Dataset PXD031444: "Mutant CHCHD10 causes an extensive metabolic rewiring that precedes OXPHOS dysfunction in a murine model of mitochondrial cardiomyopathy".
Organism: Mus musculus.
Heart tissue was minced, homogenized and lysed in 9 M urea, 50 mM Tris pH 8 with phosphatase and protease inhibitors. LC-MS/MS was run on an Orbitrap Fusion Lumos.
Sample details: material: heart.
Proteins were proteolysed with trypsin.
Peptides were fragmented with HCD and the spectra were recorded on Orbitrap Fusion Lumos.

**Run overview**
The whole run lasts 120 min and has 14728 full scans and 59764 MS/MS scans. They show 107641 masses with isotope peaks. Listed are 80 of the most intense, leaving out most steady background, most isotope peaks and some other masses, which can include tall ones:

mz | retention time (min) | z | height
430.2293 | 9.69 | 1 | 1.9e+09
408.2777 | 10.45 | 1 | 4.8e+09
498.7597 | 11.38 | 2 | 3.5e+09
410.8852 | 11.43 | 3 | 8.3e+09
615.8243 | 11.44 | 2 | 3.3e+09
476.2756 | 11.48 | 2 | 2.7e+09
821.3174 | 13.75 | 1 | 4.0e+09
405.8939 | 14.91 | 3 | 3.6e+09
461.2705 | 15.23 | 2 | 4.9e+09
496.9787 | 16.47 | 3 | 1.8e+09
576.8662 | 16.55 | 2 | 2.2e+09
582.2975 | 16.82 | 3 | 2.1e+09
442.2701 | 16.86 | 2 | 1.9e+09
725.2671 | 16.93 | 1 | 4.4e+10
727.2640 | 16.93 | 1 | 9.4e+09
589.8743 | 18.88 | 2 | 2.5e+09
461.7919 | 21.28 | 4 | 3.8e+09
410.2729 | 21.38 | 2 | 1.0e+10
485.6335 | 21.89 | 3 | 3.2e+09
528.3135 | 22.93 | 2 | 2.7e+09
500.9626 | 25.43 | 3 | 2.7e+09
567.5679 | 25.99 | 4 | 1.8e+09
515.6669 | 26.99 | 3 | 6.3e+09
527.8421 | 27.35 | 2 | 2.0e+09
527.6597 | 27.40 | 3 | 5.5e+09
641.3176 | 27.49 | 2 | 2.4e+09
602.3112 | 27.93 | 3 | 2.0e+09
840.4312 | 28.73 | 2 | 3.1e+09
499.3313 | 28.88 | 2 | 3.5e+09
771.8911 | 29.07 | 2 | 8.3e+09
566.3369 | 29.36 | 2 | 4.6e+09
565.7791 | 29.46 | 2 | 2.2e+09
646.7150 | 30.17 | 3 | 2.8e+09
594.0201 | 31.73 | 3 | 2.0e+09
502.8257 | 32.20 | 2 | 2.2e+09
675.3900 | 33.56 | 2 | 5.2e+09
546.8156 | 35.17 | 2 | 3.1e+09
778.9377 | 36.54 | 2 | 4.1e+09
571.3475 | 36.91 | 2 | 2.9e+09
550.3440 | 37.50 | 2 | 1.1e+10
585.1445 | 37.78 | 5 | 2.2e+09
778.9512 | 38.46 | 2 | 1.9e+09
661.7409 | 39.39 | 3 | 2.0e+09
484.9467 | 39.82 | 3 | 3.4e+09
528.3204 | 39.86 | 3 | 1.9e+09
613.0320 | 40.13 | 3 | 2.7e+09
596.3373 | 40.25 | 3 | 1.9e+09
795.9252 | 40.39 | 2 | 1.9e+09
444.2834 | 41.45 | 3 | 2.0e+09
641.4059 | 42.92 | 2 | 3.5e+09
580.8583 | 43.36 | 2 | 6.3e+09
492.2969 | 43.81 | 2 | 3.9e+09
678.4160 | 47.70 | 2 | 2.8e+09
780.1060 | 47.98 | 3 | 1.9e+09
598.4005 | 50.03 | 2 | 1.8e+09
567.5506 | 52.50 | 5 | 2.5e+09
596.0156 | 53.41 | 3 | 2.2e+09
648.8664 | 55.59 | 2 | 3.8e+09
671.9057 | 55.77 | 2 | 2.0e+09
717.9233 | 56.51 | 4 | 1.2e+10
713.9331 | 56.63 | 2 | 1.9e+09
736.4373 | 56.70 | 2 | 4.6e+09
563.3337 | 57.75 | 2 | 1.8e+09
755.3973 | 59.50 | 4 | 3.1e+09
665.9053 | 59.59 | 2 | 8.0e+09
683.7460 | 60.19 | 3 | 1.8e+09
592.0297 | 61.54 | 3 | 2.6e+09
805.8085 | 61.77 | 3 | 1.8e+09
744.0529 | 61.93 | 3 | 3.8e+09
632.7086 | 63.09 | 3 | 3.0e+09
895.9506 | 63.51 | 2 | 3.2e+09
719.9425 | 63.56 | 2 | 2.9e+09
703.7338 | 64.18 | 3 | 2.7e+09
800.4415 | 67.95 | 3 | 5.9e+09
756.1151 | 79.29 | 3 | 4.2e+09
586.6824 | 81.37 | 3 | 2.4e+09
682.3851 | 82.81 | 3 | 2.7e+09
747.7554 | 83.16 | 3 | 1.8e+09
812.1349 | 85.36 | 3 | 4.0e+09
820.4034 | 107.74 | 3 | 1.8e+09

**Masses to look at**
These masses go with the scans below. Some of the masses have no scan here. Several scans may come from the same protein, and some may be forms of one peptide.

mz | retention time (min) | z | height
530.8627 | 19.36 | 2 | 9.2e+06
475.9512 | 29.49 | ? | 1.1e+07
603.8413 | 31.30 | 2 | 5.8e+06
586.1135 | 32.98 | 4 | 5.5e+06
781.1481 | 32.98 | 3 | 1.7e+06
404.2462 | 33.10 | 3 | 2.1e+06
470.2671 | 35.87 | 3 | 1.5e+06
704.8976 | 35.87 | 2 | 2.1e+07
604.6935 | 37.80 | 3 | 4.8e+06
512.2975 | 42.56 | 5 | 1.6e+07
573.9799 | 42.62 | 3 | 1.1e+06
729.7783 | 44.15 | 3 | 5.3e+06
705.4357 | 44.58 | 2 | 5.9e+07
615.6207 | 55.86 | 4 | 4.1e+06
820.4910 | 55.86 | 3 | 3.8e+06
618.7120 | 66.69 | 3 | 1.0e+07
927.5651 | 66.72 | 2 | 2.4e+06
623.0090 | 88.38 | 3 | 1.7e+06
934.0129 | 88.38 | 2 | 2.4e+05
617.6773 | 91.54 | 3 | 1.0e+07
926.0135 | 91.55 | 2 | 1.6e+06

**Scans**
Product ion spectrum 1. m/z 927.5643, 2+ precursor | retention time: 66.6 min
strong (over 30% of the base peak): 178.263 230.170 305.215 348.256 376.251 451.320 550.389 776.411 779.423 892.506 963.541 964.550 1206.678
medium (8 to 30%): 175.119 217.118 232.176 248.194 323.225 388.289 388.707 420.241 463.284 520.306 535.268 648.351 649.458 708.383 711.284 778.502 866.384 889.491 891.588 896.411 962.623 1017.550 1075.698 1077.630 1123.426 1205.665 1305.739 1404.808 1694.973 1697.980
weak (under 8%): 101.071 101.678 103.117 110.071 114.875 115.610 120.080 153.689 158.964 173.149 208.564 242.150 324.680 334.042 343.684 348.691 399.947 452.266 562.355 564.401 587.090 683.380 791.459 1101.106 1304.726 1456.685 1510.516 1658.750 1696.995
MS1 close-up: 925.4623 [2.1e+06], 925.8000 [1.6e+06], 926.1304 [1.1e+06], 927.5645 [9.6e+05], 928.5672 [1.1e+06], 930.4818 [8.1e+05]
Match: (tmtpro)-ASGSTALAIEVVK(tmtpro)
How sure: high
Matched peaks: y1 +K(tmtpro) at 451.32 | y2 +V at 550.39 | y3 +V at 649.46 | y4 +E at 778.50 | y5 +I at 891.59 | y6 +A at 962.62 | y7 +L at 1075.70 | b1 +(tmtpro)-A at 376.25 | b2 +S at 463.28 | b3 +G at 520.31 | b5 +ST at 708.38 | b6 +A at 779.42 | b7 +L at 892.51 | b8 +A at 963.54 | b10 +IE at 1205.67 | b11 +V at 1304.73 | a1 at 348.26 | whole tag at 305.22

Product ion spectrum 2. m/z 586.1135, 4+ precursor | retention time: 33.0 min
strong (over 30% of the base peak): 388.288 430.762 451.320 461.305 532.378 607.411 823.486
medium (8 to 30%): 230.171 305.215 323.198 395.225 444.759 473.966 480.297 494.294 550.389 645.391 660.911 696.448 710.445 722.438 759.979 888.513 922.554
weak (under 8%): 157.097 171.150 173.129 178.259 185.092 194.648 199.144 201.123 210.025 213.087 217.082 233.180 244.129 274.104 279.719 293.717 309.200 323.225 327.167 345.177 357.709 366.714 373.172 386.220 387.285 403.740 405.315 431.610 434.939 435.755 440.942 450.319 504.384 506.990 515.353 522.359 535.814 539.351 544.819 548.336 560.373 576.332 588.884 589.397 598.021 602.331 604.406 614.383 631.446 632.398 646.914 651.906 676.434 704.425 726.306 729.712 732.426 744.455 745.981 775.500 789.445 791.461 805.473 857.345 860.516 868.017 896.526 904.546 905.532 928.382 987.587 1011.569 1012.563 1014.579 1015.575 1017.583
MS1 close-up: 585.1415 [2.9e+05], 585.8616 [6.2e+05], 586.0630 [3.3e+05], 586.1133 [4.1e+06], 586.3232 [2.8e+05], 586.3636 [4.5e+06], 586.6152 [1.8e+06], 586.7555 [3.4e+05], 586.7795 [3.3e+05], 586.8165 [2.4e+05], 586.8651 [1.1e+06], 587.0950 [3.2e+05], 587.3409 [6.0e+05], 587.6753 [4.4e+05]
Match: VK(tmtpro)PDK(tmtpro)SGVVTDGVK(tmtpro)
How sure: high
Matched peaks: y1 +K(tmtpro) at 451.32 | y2 +V at 550.39 | y3 +G at 607.41 | y4 +D at 722.44 | y5 +T at 823.49 | y6 +V at 922.55 | y12^2 at 905.53 | b2 +VK(tmtpro) at 532.38 | b4 +PD at 744.46 | b5^2 +K(tmtpro) at 588.88 | b6^2 +S at 632.40 | b7^2 +G at 660.91 | b7^3 at 440.94 | b8^2 +V at 710.45 | b8^3 at 473.97 | b9^2 +V at 759.98 | b9^3 at 506.99 | b11^2 +TD at 868.02 | b12^2 +G at 896.53 | b12^3 at 598.02 | y3-H2O at 589.40 | y4-H2O at 704.43 | y5-H2O at 805.47 | y6-H2O at 904.55 | b2-NH3 at 515.35 | b7-H2O^2 at 651.91 | a2 at 504.38 | int GV at 157.10 | int VV-CO at 171.15 | int VT-CO at 173.13 | int PD-CO at 185.09 | int VV at 199.14 | int VT at 201.12 | int PD at 213.09 | int TD at 217.08 | int SGV at 244.13 | int TDG at 274.10 | int VTDG at 373.17 | int DK(tmtpro) at 548.34 | int K(tmtpro)PD at 645.39 | int K(tmtpro)SGV at 676.43 | int PDK(tmtpro)S at 732.43 | int PDK(tmtpro)SG at 789.45 | int PDK(tmtpro)SGV at 888.51 | whole tag at 305.22

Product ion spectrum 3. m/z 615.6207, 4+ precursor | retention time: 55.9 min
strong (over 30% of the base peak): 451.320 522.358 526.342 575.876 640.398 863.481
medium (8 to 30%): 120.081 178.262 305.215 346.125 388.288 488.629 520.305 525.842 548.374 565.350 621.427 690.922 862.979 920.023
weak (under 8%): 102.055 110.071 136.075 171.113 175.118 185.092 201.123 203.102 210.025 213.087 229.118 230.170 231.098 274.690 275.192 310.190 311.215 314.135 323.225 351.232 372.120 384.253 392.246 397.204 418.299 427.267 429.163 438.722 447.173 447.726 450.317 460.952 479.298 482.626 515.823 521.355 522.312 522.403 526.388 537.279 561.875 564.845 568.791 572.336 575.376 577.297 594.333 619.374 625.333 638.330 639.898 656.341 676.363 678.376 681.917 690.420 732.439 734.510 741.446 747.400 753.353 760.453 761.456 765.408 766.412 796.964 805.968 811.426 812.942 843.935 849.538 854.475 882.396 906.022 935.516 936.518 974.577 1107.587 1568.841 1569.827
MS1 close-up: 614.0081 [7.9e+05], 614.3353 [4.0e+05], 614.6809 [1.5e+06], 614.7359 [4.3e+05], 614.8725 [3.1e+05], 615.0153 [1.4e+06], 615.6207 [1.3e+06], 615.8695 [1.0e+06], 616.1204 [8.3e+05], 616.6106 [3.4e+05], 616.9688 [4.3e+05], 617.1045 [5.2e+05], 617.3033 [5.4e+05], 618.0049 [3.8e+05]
Match: (tmtpro)-SAGVK(tmtpro)VETTEDLVAK(tmtpro)
How sure: high
Matched peaks: y1 +K(tmtpro) at 451.32 | y2 +A at 522.36 | y3 +V at 621.43 | y3^2 at 311.22 | y4 +L at 734.51 | y5 +D at 849.54 | b1 +(tmtpro)-S at 392.25 | b3 +AG at 520.31 | b4 +V at 619.37 | b5^2 +K(tmtpro) at 526.34 | b6^2 +V at 575.88 | b7^2 +E at 640.40 | b8^2 +T at 690.92 | b9^2 +T at 741.45 | b10^2 +E at 805.97 | b11^2 +D at 863.48 | b12^2 +L at 920.02 | b8-H2O^2 at 681.92 | b9-H2O^2 at 732.44 | b10-H2O^2 at 796.96 | b11-H2O^2 at 854.48 | int VA at 171.11 | int TT-H2O at 185.09 | int VE-CO at 201.12 | int TT at 203.10 | int ET-H2O at 213.09 | int VE at 229.12 | int ET at 231.10 | int TED at 346.13 | int TTED at 447.17 | Imm-E at 102.06 | whole tag at 305.22
Likely interfering peptide: (tmtpro)-SSQASLGFPDPK(tmtpro), 3+, precursor 614.68. Ions: y2 at 548.37 | b4 at 678.38 | y4 at 760.45 | b5 at 765.41 | b7 at 935.52

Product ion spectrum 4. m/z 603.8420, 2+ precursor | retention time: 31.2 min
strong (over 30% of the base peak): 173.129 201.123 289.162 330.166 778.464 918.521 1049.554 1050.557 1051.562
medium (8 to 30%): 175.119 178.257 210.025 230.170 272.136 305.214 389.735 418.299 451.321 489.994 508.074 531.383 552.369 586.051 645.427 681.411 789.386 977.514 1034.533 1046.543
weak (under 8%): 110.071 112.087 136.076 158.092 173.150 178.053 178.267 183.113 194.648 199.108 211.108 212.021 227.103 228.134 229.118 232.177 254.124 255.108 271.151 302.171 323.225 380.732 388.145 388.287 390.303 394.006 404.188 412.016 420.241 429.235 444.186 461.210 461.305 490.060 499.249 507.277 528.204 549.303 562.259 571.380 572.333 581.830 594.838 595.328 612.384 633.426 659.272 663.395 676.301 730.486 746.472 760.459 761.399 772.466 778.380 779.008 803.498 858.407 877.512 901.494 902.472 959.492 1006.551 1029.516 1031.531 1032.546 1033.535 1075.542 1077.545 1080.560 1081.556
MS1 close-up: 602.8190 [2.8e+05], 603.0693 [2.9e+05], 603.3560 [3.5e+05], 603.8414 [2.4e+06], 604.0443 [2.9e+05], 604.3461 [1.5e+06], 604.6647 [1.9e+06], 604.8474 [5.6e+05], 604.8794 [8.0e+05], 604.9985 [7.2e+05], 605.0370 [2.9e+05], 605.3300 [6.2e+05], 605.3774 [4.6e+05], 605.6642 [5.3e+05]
Match: (tmtpro)-LLNTGDNR
How sure: high
Matched peaks: y1 +R at 175.12 | y2 +N at 289.16 | y3 +D at 404.19 | y4 +G at 461.21 | y5 +T at 562.26 | y6 +N at 676.30 | y7 +L at 789.39 | b1 +(tmtpro)-L at 418.30 | b2 +L at 531.38 | b3 +N at 645.43 | b4 +T at 746.47 | b5 +G at 803.50 | b6 +D at 918.52 | y1-NH3 at 158.09 | y2-H2O at 271.15 | y2-NH3 at 272.14 | y4-NH3 at 444.19 | y6-NH3 at 659.27 | b6-NH3 at 901.49 | a1 at 390.30 | p-H2O^2 at 594.84 | p-NH3^2 at 595.33 | int NTGD at 388.15 | Imm-R-NH3 at 112.09 | whole tag at 305.21

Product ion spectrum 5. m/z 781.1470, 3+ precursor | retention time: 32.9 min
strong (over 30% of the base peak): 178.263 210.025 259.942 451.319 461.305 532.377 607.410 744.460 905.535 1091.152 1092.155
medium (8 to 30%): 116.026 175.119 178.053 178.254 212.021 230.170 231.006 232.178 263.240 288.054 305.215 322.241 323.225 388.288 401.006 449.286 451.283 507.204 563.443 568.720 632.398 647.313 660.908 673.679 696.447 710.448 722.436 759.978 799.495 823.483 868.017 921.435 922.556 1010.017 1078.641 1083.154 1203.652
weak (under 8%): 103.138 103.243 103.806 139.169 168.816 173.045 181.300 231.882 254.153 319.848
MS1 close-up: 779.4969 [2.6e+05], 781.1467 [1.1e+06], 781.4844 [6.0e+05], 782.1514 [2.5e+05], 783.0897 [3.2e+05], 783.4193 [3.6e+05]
Same neutral mass as scan 2, in a different charge state and at about the same time. The peaks in common include scan 2's b9^2, b11^2, y1, y3, y4, y5, y6 and y12^2.
Match: VK(tmtpro)PDK(tmtpro)SGVVTDGVK(tmtpro)
How sure: high
Matched peaks: y1 +K(tmtpro) at 451.32 | y3 +GV at 607.41 | y4 +D at 722.44 | y5 +T at 823.48 | y6 +V at 922.56 | y8 +GV at 1078.64 | y10^2 +K(tmtpro)S at 799.50 | y12^2 +PD at 905.54 | b2 +VK(tmtpro) at 532.38 | b4 +PD at 744.46 | b6^2 +K(tmtpro)S at 632.40 | b7^2 +G at 660.91 | b8^2 +V at 710.45 | b9^2 +V at 759.98 | b11^2 +TD at 868.02 | whole tag at 305.22

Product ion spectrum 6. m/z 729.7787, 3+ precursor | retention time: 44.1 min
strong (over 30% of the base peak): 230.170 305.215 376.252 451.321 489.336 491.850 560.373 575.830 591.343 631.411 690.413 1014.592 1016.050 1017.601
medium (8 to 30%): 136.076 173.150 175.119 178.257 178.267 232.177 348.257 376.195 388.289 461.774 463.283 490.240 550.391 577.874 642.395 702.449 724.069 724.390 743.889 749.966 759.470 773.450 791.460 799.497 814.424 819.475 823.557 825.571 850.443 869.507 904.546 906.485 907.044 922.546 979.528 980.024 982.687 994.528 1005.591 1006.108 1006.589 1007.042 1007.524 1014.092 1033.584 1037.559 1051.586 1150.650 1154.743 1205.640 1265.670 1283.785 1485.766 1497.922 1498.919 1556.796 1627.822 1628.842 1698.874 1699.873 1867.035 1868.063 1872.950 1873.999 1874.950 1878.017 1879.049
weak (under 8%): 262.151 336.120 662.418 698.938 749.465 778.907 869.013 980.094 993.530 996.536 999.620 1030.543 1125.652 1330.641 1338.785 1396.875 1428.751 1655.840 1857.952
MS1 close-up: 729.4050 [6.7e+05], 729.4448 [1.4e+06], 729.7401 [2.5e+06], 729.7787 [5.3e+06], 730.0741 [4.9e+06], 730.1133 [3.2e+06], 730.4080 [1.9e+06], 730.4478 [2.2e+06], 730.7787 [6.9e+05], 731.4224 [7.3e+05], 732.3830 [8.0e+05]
Match: (tmtpro)-ASQVTLEGDK(tmtpro)VK(tmtpro)
How sure: high
Matched peaks: y1 +K(tmtpro) at 451.32 | y2 +V at 550.39 | y3 +K(tmtpro) at 982.69 | y3^2 at 491.85 | y5 +GD at 1154.74 | y5^2 at 577.87 | y6 +E at 1283.79 | y6^2 at 642.40 | y7 +L at 1396.88 | y7^2 at 698.94 | y8 +T at 1497.92 | y8^2 at 749.47 | b1 +(tmtpro)-A at 376.25 | b2 +S at 463.28 | b3 +Q at 591.34 | b4 +V at 690.41 | b5 +T at 791.46 | b6 +L at 904.55 | b7 +E at 1033.58 | b9 +GD at 1205.64 | b10^2 +K(tmtpro) at 819.48 | b11^2 +V at 869.01 | b5-H2O at 773.45 | a1 at 348.26 | a4 at 662.42 | a7 at 1005.59 | whole tag at 305.22 | a7+i at 1006.59 | y8+i at 1498.92

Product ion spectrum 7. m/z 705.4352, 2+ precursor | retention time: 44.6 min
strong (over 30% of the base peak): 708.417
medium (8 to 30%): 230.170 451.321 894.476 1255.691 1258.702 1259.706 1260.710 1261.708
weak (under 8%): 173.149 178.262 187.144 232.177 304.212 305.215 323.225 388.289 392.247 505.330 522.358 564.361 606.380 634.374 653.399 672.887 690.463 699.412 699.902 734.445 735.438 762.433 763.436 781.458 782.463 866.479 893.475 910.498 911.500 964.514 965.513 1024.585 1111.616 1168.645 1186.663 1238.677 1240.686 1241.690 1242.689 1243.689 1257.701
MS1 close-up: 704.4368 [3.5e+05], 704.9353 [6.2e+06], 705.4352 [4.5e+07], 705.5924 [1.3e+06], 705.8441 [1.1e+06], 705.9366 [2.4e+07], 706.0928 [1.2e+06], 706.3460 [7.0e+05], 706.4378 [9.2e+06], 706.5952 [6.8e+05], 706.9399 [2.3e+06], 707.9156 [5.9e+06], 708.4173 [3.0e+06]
Match: no reliable match

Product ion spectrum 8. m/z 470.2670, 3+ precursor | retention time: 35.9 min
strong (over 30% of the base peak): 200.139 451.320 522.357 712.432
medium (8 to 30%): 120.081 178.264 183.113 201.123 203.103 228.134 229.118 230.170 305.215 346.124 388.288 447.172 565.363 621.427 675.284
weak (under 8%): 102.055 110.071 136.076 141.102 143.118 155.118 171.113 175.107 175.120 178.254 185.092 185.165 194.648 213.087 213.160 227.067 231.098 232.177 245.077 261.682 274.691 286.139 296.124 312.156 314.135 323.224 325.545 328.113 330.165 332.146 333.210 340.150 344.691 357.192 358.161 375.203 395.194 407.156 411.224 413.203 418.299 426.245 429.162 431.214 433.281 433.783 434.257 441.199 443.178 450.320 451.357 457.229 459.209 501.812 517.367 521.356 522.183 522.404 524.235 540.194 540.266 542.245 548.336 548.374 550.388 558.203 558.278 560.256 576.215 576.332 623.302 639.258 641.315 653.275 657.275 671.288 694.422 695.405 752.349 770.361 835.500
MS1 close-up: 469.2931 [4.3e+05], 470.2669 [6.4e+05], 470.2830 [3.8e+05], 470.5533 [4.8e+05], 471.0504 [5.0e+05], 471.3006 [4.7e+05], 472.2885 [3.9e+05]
Relative to scan 3, the neutral mass is about 1050.67 Da lighter. The peaks in common include that scan's y1, y2 and y3.
Match: VETTEDLVAK(tmtpro)
How sure: high
Matched peaks: y1 +K(tmtpro) at 451.32 | y2 +A at 522.36 | y2^2 at 261.68 | y3 +V at 621.43 | b2 +VE at 229.12 | b3 +T at 330.17 | b4 +T at 431.21 | b5 +E at 560.26 | b6 +D at 675.28 | b3-H2O at 312.16 | b4-H2O at 413.20 | b5-H2O at 542.25 | b6-H2O at 657.28 | b7-H2O at 770.36 | a2 at 201.12 | int ETT-H2O at 314.14 | int TED-H2O at 328.11 | int ETT at 332.15 | int EDL-H2O at 340.15 | int TED at 346.12 | int EDL at 358.16 | int TTED at 447.17 | int EDLV at 457.23 | int TEDL at 459.21 | Imm-E at 102.06 | whole tag at 305.22

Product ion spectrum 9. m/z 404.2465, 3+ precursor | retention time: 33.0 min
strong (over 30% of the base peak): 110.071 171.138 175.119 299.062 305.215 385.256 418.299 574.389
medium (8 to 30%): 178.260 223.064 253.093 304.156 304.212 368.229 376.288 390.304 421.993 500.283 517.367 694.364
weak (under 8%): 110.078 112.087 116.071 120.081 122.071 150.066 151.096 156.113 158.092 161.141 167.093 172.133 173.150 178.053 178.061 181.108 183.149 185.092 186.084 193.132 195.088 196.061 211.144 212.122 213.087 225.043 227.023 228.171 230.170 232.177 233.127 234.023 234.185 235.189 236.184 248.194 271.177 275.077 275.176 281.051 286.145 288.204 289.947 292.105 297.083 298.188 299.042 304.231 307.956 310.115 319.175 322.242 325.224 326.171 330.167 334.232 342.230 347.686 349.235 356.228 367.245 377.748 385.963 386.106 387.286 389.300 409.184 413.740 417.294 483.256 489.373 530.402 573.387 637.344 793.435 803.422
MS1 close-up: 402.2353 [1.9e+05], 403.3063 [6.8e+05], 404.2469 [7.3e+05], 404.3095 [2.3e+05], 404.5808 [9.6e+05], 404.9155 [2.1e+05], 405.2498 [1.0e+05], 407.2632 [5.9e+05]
Match: (tmtpro)-LVGHDPLR
How sure: high
Matched peaks: y1 +R at 175.12 | y2 +L at 288.20 | y3 +P at 385.26 | y3^2 at 193.13 | y4 +D at 500.28 | y5 +H at 637.34 | y5^2 at 319.18 | y6 +G at 694.36 | y6^2 at 347.69 | y7 +V at 793.44 | b1 +(tmtpro)-L at 418.30 | b2 +V at 517.37 | b3 +G at 574.39 | b4^2 +H at 356.23 | b5^2 +D at 413.74 | y1-NH3 at 158.09 | y2-NH3 at 271.18 | y3-H2O at 367.25 | y3-NH3 at 368.23 | y4-NH3 at 483.26 | a1 at 390.30 | a2 at 489.37 | int GH-CO at 167.09 | int PL-CO at 183.15 | int DP-CO at 185.09 | int GH at 195.09 | int PL at 211.14 | int DP at 213.09 | int HD at 253.09 | int GHD at 310.12 | int DPL at 326.17 | int VGHD at 409.18 | Imm-H at 110.07 | Imm-R-NH3 at 112.09 | whole tag at 305.22

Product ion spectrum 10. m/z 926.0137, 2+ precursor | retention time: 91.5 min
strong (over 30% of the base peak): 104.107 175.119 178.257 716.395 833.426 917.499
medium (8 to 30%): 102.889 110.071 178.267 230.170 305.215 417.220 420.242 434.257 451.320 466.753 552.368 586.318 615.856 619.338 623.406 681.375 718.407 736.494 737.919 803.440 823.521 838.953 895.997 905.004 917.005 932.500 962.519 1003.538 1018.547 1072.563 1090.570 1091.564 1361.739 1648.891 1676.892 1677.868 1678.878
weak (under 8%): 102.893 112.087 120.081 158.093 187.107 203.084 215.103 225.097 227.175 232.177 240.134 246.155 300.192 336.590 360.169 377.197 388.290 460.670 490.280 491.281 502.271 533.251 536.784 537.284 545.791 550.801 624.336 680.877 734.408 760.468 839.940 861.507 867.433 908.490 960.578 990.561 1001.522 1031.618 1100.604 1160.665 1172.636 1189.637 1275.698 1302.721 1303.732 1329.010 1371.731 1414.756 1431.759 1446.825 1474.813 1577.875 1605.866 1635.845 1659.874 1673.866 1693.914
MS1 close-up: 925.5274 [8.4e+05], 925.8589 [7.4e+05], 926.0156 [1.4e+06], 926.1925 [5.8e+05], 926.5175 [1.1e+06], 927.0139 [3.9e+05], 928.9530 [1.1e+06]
Match: (tmtpro)-DALREEVLMLMAR
How sure: high
Matched peaks: y1 +R at 175.12 | y2 +A at 246.16 | y3 +M at 377.20 | y4 +L at 490.28 | y6 +LM at 734.41 | y8 +EV at 962.52 | y9 +E at 1091.56 | y10^2 +R at 624.34 | y11^2 +L at 680.88 | y12^2 +A at 716.40 | b1 +(tmtpro)-D at 420.24 | b2 +A at 491.28 | b4 +LR at 760.47 | b6 +EE at 1018.55 | b8^2 +VL at 615.86 | b9 +M at 1361.74 | b9^2 at 681.38 | b10 +L at 1474.81 | b10^2 at 737.92 | b11 +M at 1605.87 | b11^2 at 803.44 | b12 +A at 1676.89 | b12^2 at 838.95 | y1-NH3 at 158.09 | y3-NH3 at 360.17 | y9-H2O^2 at 537.28 | y12-NH3 at 1414.76 | b6-NH3 at 1001.52 | b7-NH3 at 1100.60 | b7-NH3^2 at 550.80 | b12-NH3 at 1659.87 | a6 at 990.56 | a10 at 1446.83 | a11 at 1577.88 | p-H2O^2 at 917.01 | p-NH3^2 at 917.50 | int MA at 203.08 | Imm-R-NH3 at 112.09 | whole tag at 305.22
Likely interfering peptide: (tmtpro)-EGQVDVASVLLEAGAAHSLATK(tmtpro), 3+, precursor 925.52. Ions: y1 at 451.32 | y2 at 552.37 | b3 at 619.34 | y3 at 623.41 | b4 at 718.41 | y4 at 736.49 | y5 at 823.52 | b6 at 932.50 | y6 at 960.58 | b7 at 1003.54 | y7 at 1031.62 | b8 at 1090.57 | b9 at 1189.64 | b10 at 1302.72

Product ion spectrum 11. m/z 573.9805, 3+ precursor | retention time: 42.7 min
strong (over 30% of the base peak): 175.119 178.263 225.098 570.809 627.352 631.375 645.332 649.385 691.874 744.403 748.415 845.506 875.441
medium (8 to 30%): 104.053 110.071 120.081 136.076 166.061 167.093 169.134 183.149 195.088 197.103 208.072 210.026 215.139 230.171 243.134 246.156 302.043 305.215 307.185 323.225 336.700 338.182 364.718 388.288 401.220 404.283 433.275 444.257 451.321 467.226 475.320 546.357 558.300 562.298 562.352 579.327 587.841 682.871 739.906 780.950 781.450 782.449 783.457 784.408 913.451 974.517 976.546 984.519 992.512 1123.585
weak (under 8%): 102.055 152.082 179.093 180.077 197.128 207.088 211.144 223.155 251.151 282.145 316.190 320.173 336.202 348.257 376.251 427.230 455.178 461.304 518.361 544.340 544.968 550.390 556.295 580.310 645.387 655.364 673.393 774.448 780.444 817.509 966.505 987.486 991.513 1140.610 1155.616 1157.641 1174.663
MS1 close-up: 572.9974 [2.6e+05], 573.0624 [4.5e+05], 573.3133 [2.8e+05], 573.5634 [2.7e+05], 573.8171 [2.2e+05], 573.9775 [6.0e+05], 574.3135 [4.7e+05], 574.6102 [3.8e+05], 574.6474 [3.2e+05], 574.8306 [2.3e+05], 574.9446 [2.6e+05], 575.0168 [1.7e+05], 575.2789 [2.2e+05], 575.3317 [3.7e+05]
Match: (tmtpro)-VASSPVMVSNPATR
How sure: fairly high
Matched peaks: y1 +R at 175.12 | y4 +PAT at 444.26 | y5 +N at 558.30 | y6 +S at 645.33 | y7 +V at 744.40 | y8 +M at 875.44 | y9 +V at 974.52 | b1 +(tmtpro)-V at 404.28 | b2 +A at 475.32 | b3 +S at 562.35 | b4 +S at 649.39 | b6 +PV at 845.51 | b7 +M at 976.55 | y4-NH3 at 427.23 | b3-H2O at 544.34 | b4-H2O at 631.38 | a6 at 817.51 | Imm-M at 104.05 | whole tag at 305.22

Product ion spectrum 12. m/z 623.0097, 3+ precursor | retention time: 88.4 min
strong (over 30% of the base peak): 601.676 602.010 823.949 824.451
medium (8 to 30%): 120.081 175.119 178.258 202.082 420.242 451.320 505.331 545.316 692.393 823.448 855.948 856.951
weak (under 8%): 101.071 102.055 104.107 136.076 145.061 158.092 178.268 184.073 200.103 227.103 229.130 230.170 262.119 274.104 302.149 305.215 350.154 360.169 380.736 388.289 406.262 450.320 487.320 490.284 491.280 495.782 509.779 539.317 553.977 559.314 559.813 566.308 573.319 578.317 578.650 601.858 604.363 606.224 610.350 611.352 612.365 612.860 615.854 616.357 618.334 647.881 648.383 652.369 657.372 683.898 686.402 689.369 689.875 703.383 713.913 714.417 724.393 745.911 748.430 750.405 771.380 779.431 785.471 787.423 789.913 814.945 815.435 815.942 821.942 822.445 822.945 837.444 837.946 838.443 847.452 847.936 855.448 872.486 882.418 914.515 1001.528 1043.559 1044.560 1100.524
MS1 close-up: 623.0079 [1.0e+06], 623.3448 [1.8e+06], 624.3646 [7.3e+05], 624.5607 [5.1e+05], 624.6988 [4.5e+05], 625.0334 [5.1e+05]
Compared with scan 10, the neutral mass is about 15.99 Da heavier. The peaks in common include scan 10's b1, b2, b8^2, y1 and y4. Shifted by that mass, divided by the ion's charge: that scan's b9^2 to 689.37, b10^2 to 745.91, y6 to 750.41, y12^2 to 724.39.
Match: (tmtpro)-DALREEVLM(ox)LMAR
How sure: fairly high
Matched peaks: y1 +R at 175.12 | y4 +LMA at 490.28 | y6 +LM(ox) at 750.41 | y12^2 at 724.39 | b1 +(tmtpro)-D at 420.24 | b2 +A at 491.28 | b3 +L at 604.36 | b4^2 +R at 380.74 | b6^2 +EE at 509.78 | b7^2 +V at 559.31 | b8^2 +L at 615.85 | b9^2 +M(ox) at 689.37 | b10^2 +L at 745.91 | y1-NH3 at 158.09 | y2-NH3 at 229.13 | y3-NH3 at 360.17 | y5-CH4SO at 573.32 | y6-CH4SO at 686.40 | y7-CH4SO at 785.47 | y8-CH4SO at 914.52 | y9-CH4SO at 1043.56 | y12-CH4SO^2 at 692.39 | b5-NH3 at 872.49 | b6-NH3 at 1001.53 | b12-H2O^2 at 837.95 | b12-NH3^2 at 838.44 | p-CH4SO^3 at 601.68 | Imm-E at 102.06 | whole tag at 305.22 | b7^2+i at 559.81 | p-CH4SO^3+i at 602.01 | b8^2+i at 616.36 | b9^2+i at 689.88 | y9-CH4SO+i at 1044.56

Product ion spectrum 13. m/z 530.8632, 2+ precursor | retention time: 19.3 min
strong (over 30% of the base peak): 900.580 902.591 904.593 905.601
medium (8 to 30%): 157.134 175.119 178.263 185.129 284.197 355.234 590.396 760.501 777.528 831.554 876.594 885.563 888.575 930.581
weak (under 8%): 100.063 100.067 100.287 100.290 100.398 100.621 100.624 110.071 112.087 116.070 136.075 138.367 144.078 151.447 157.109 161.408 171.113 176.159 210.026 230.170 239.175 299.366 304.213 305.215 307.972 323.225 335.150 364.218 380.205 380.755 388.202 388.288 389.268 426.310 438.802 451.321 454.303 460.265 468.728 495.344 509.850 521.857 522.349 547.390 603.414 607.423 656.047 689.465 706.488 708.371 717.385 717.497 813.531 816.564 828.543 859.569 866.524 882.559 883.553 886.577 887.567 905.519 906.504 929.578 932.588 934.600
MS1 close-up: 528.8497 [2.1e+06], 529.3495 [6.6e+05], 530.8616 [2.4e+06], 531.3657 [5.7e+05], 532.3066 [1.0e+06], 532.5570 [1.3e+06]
Match: ALVAVK(tmtpro)R
How sure: high
Matched peaks: y1 +R at 175.12 | y2 +K(tmtpro) at 607.42 | y3 +V at 706.49 | y4 +A at 777.53 | y4^2 at 389.27 | y5 +V at 876.59 | y5^2 at 438.80 | y6^2 +L at 495.34 | b2 +AL at 185.13 | b3 +V at 284.20 | b4 +A at 355.23 | b5 +V at 454.30 | y1-H2O at 157.11 | y2-NH3 at 590.40 | y3-NH3 at 689.47 | y4-NH3 at 760.50 | y4-NH3^2 at 380.76 | y5-NH3 at 859.57 | a2 at 157.13 | a5 at 426.31 | p-H2O^2 at 521.86 | p-NH3^2 at 522.35 | int AVK(tmtpro) at 603.41 | Imm-R-NH3 at 112.09 | whole tag at 305.22

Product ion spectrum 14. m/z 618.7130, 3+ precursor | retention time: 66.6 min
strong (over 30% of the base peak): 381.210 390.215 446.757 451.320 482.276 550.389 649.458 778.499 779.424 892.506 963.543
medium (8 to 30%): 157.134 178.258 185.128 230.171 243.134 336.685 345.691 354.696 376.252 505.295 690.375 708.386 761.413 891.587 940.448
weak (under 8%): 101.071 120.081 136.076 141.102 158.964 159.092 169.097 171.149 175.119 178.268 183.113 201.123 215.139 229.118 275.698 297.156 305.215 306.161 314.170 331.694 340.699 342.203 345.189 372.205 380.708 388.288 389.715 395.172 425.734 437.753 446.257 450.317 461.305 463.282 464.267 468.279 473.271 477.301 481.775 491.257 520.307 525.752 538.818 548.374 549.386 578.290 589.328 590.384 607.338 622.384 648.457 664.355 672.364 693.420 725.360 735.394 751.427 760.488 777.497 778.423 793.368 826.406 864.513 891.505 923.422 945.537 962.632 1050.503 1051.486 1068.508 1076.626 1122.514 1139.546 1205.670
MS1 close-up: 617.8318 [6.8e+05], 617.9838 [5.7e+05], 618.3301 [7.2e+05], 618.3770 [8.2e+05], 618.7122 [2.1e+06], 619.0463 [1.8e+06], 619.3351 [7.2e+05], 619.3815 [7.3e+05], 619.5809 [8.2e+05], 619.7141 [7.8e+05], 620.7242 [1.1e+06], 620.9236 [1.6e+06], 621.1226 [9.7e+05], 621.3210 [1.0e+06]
The same neutral mass as scan 1, in a different charge state and at about the same time. Shared peaks include scan 1's b7, b8, b10, y1, y2, y3, y4 and y5.
Match: (tmtpro)-ASGSTALAIEVVK(tmtpro)
How sure: high
Matched peaks: y1 +K(tmtpro) at 451.32 | y2 +V at 550.39 | y2^2 at 275.70 | y3 +V at 649.46 | y4 +E at 778.50 | y5 +I at 891.59 | b1 +(tmtpro)-A at 376.25 | b2 +S at 463.28 | b3 +G at 520.31 | b4 +S at 607.34 | b5 +T at 708.39 | b6 +A at 779.42 | b7 +L at 892.51 | b8 +A at 963.54 | b9 +I at 1076.63 | b10 +E at 1205.67 | y4-H2O at 760.49 | b4-H2O at 589.33 | b5-H2O at 690.38 | b6-H2O at 761.41 | b8-H2O at 945.54 | a6 at 751.43 | a7 at 864.51 | int AL-CO at 157.13 | int AL at 185.13 | int EV-CO at 201.12 | int IE-CO at 215.14 | int EV at 229.12 | int IE at 243.13 | int AIE at 314.17 | int IEV at 342.20 | whole tag at 305.22

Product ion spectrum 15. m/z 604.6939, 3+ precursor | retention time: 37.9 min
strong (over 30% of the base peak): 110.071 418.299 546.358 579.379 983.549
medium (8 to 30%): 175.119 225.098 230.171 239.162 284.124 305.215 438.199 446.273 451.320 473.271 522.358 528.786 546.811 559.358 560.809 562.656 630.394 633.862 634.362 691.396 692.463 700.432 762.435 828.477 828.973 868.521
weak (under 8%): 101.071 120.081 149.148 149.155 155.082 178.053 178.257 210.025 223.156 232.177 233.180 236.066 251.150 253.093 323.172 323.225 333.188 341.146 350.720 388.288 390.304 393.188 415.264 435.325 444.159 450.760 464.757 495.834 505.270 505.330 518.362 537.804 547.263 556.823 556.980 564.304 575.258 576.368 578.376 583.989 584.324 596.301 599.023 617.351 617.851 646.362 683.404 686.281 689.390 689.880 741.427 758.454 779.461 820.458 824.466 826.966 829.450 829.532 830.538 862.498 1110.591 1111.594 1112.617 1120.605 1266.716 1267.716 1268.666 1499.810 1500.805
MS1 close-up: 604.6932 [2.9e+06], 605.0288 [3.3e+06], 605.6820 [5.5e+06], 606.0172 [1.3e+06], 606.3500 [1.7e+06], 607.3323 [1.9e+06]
Match: (tmtpro)-LQPGPADHIGAK(tmtpro)
How sure: high
Matched peaks: y1 +K(tmtpro) at 451.32 | y2 +A at 522.36 | y3 +G at 579.38 | y4 +I at 692.46 | y5^2 +H at 415.26 | y8^2 +PAD at 556.82 | y10 +PG at 1266.72 | y10^2 at 633.86 | b1 +(tmtpro)-L at 418.30 | b2 +Q at 546.36 | b4 +PG at 700.43 | b6 +PA at 868.52 | b7 +D at 983.55 | b8 +H at 1120.61 | b8^2 at 560.81 | b9^2 +I at 617.35 | y2-NH3 at 505.33 | b4-NH3 at 683.40 | a1 at 390.30 | a2 at 518.36 | p-NH3^3 at 599.02 | int PG at 155.08 | int HI-CO at 223.16 | int DH-CO at 225.10 | int HI at 251.15 | int DH at 253.09 | int PAD at 284.12 | int PGPA at 323.17 | int GPAD at 341.15 | int PGPAD at 438.20 | int PGPADH at 575.26 | Imm-Q at 101.07 | Imm-H at 110.07 | whole tag at 305.22 | b9^2+i at 617.85 | y10^2+i at 634.36 | y10+i at 1267.72

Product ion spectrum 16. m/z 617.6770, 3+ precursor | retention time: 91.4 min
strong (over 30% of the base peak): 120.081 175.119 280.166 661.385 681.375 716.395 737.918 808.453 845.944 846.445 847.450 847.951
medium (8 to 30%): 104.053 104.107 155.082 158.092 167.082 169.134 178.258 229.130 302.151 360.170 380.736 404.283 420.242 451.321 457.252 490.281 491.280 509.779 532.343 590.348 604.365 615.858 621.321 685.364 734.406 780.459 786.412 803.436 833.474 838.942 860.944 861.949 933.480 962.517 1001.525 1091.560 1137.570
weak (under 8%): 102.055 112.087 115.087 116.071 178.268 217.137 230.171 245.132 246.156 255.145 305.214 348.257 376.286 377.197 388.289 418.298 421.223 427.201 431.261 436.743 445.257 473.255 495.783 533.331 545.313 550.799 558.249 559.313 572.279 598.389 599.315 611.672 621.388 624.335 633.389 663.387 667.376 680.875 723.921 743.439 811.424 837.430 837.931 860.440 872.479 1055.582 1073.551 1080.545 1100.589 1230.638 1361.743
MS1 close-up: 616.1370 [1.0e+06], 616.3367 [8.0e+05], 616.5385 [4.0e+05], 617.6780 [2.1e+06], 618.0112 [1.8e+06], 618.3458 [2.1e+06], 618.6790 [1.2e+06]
The same neutral mass as scan 10, at another charge and at about the same time. Shared peaks include that scan's y3, y4, y6, y8, y9, y10^2, y11^2 and y12^2.
Match: (tmtpro)-DALREEVLMLMAR
How sure: high
Matched peaks: y1 +R at 175.12 | y2 +A at 246.16 | y3 +M at 377.20 | y4 +L at 490.28 | y5 +M at 621.32 | y6 +L at 734.41 | y7 +V at 833.47 | y8 +E at 962.52 | y9 +E at 1091.56 | y10^2 +R at 624.34 | y11^2 +L at 680.88 | y12^2 +A at 716.40 | b1 +(tmtpro)-D at 420.24 | b2 +A at 491.28 | b3 +L at 604.37 | b4^2 +R at 380.74 | b5^2 +E at 445.26 | b6^2 +E at 509.78 | b7^2 +V at 559.31 | b8^2 +L at 615.86 | b9 +M at 1361.74 | b9^2 at 681.38 | b10^2 +L at 737.92 | b11^2 +M at 803.44 | y1-NH3 at 158.09 | y2-NH3 at 229.13 | y3-NH3 at 360.17 | y4-NH3 at 473.26 | y9-H2O at 1073.55 | y10-NH3 at 1230.64 | b4-NH3 at 743.44 | b5-NH3 at 872.48 | b5-NH3^2 at 436.74 | b6-NH3 at 1001.53 | b7-NH3 at 1100.59 | b7-NH3^2 at 550.80 | p-H2O^3 at 611.67 | int LM-CO at 217.14 | int LM at 245.13 | Imm-E at 102.06 | Imm-M at 104.05 | Imm-R-NH3 at 112.09 | whole tag at 305.21

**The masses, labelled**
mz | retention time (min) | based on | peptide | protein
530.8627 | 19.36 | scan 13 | ALVAVK(tmtpro)R | Etfb
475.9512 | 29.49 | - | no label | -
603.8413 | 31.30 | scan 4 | (tmtpro)-LLNTGDNR | Ptcd3
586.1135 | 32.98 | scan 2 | VK(tmtpro)PDK(tmtpro)SGVVTDGVK(tmtpro) | Etfb
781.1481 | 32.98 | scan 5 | VK(tmtpro)PDK(tmtpro)SGVVTDGVK(tmtpro) | Etfb
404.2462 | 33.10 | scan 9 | (tmtpro)-LVGHDPLR | Ptcd3
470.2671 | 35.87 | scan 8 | VETTEDLVAK(tmtpro) | Etfb
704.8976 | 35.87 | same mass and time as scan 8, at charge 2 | VETTEDLVAK(tmtpro) | Etfb
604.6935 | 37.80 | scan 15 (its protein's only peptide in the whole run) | (tmtpro)-LQPGPADHIGAK(tmtpro) | Malsu1 (rests on one peptide)
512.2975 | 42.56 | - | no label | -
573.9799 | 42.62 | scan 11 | (tmtpro)-VASSPVMVSNPATR | Hcfc1
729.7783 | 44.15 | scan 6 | (tmtpro)-ASQVTLEGDK(tmtpro)VK(tmtpro) | Etfb
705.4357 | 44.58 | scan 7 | no label | -
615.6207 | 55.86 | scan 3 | (tmtpro)-SAGVK(tmtpro)VETTEDLVAK(tmtpro) | Etfb
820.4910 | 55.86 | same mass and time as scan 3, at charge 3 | (tmtpro)-SAGVK(tmtpro)VETTEDLVAK(tmtpro) | Etfb
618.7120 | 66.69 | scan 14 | (tmtpro)-ASGSTALAIEVVK(tmtpro) | Ptcd3
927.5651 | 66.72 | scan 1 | (tmtpro)-ASGSTALAIEVVK(tmtpro) | Ptcd3
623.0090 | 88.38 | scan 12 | (tmtpro)-DALREEVLM(ox)LMAR | Ptcd3
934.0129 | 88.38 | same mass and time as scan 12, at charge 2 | (tmtpro)-DALREEVLM(ox)LMAR | Ptcd3
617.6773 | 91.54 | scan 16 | (tmtpro)-DALREEVLMLMAR | Ptcd3
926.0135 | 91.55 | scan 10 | (tmtpro)-DALREEVLMLMAR | Ptcd3

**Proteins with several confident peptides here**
- Scans 1, 4, 9, 10, 12, 14 and 16: 4 peptides of Small ribosomal subunit protein mS39 (Ptcd3, Q14C51). These scans cover residues 438-445, 447-454, 525-537 and 620-632 of its 685 residues.
- Scans 2, 3, 5, 6, 8 and 13: 5 peptides of Electron transfer flavoprotein subunit beta (Etfb, Q9DCW4). These scans cover residues 6-12, 22-35, 150-161 and 234-248 of its 255 residues.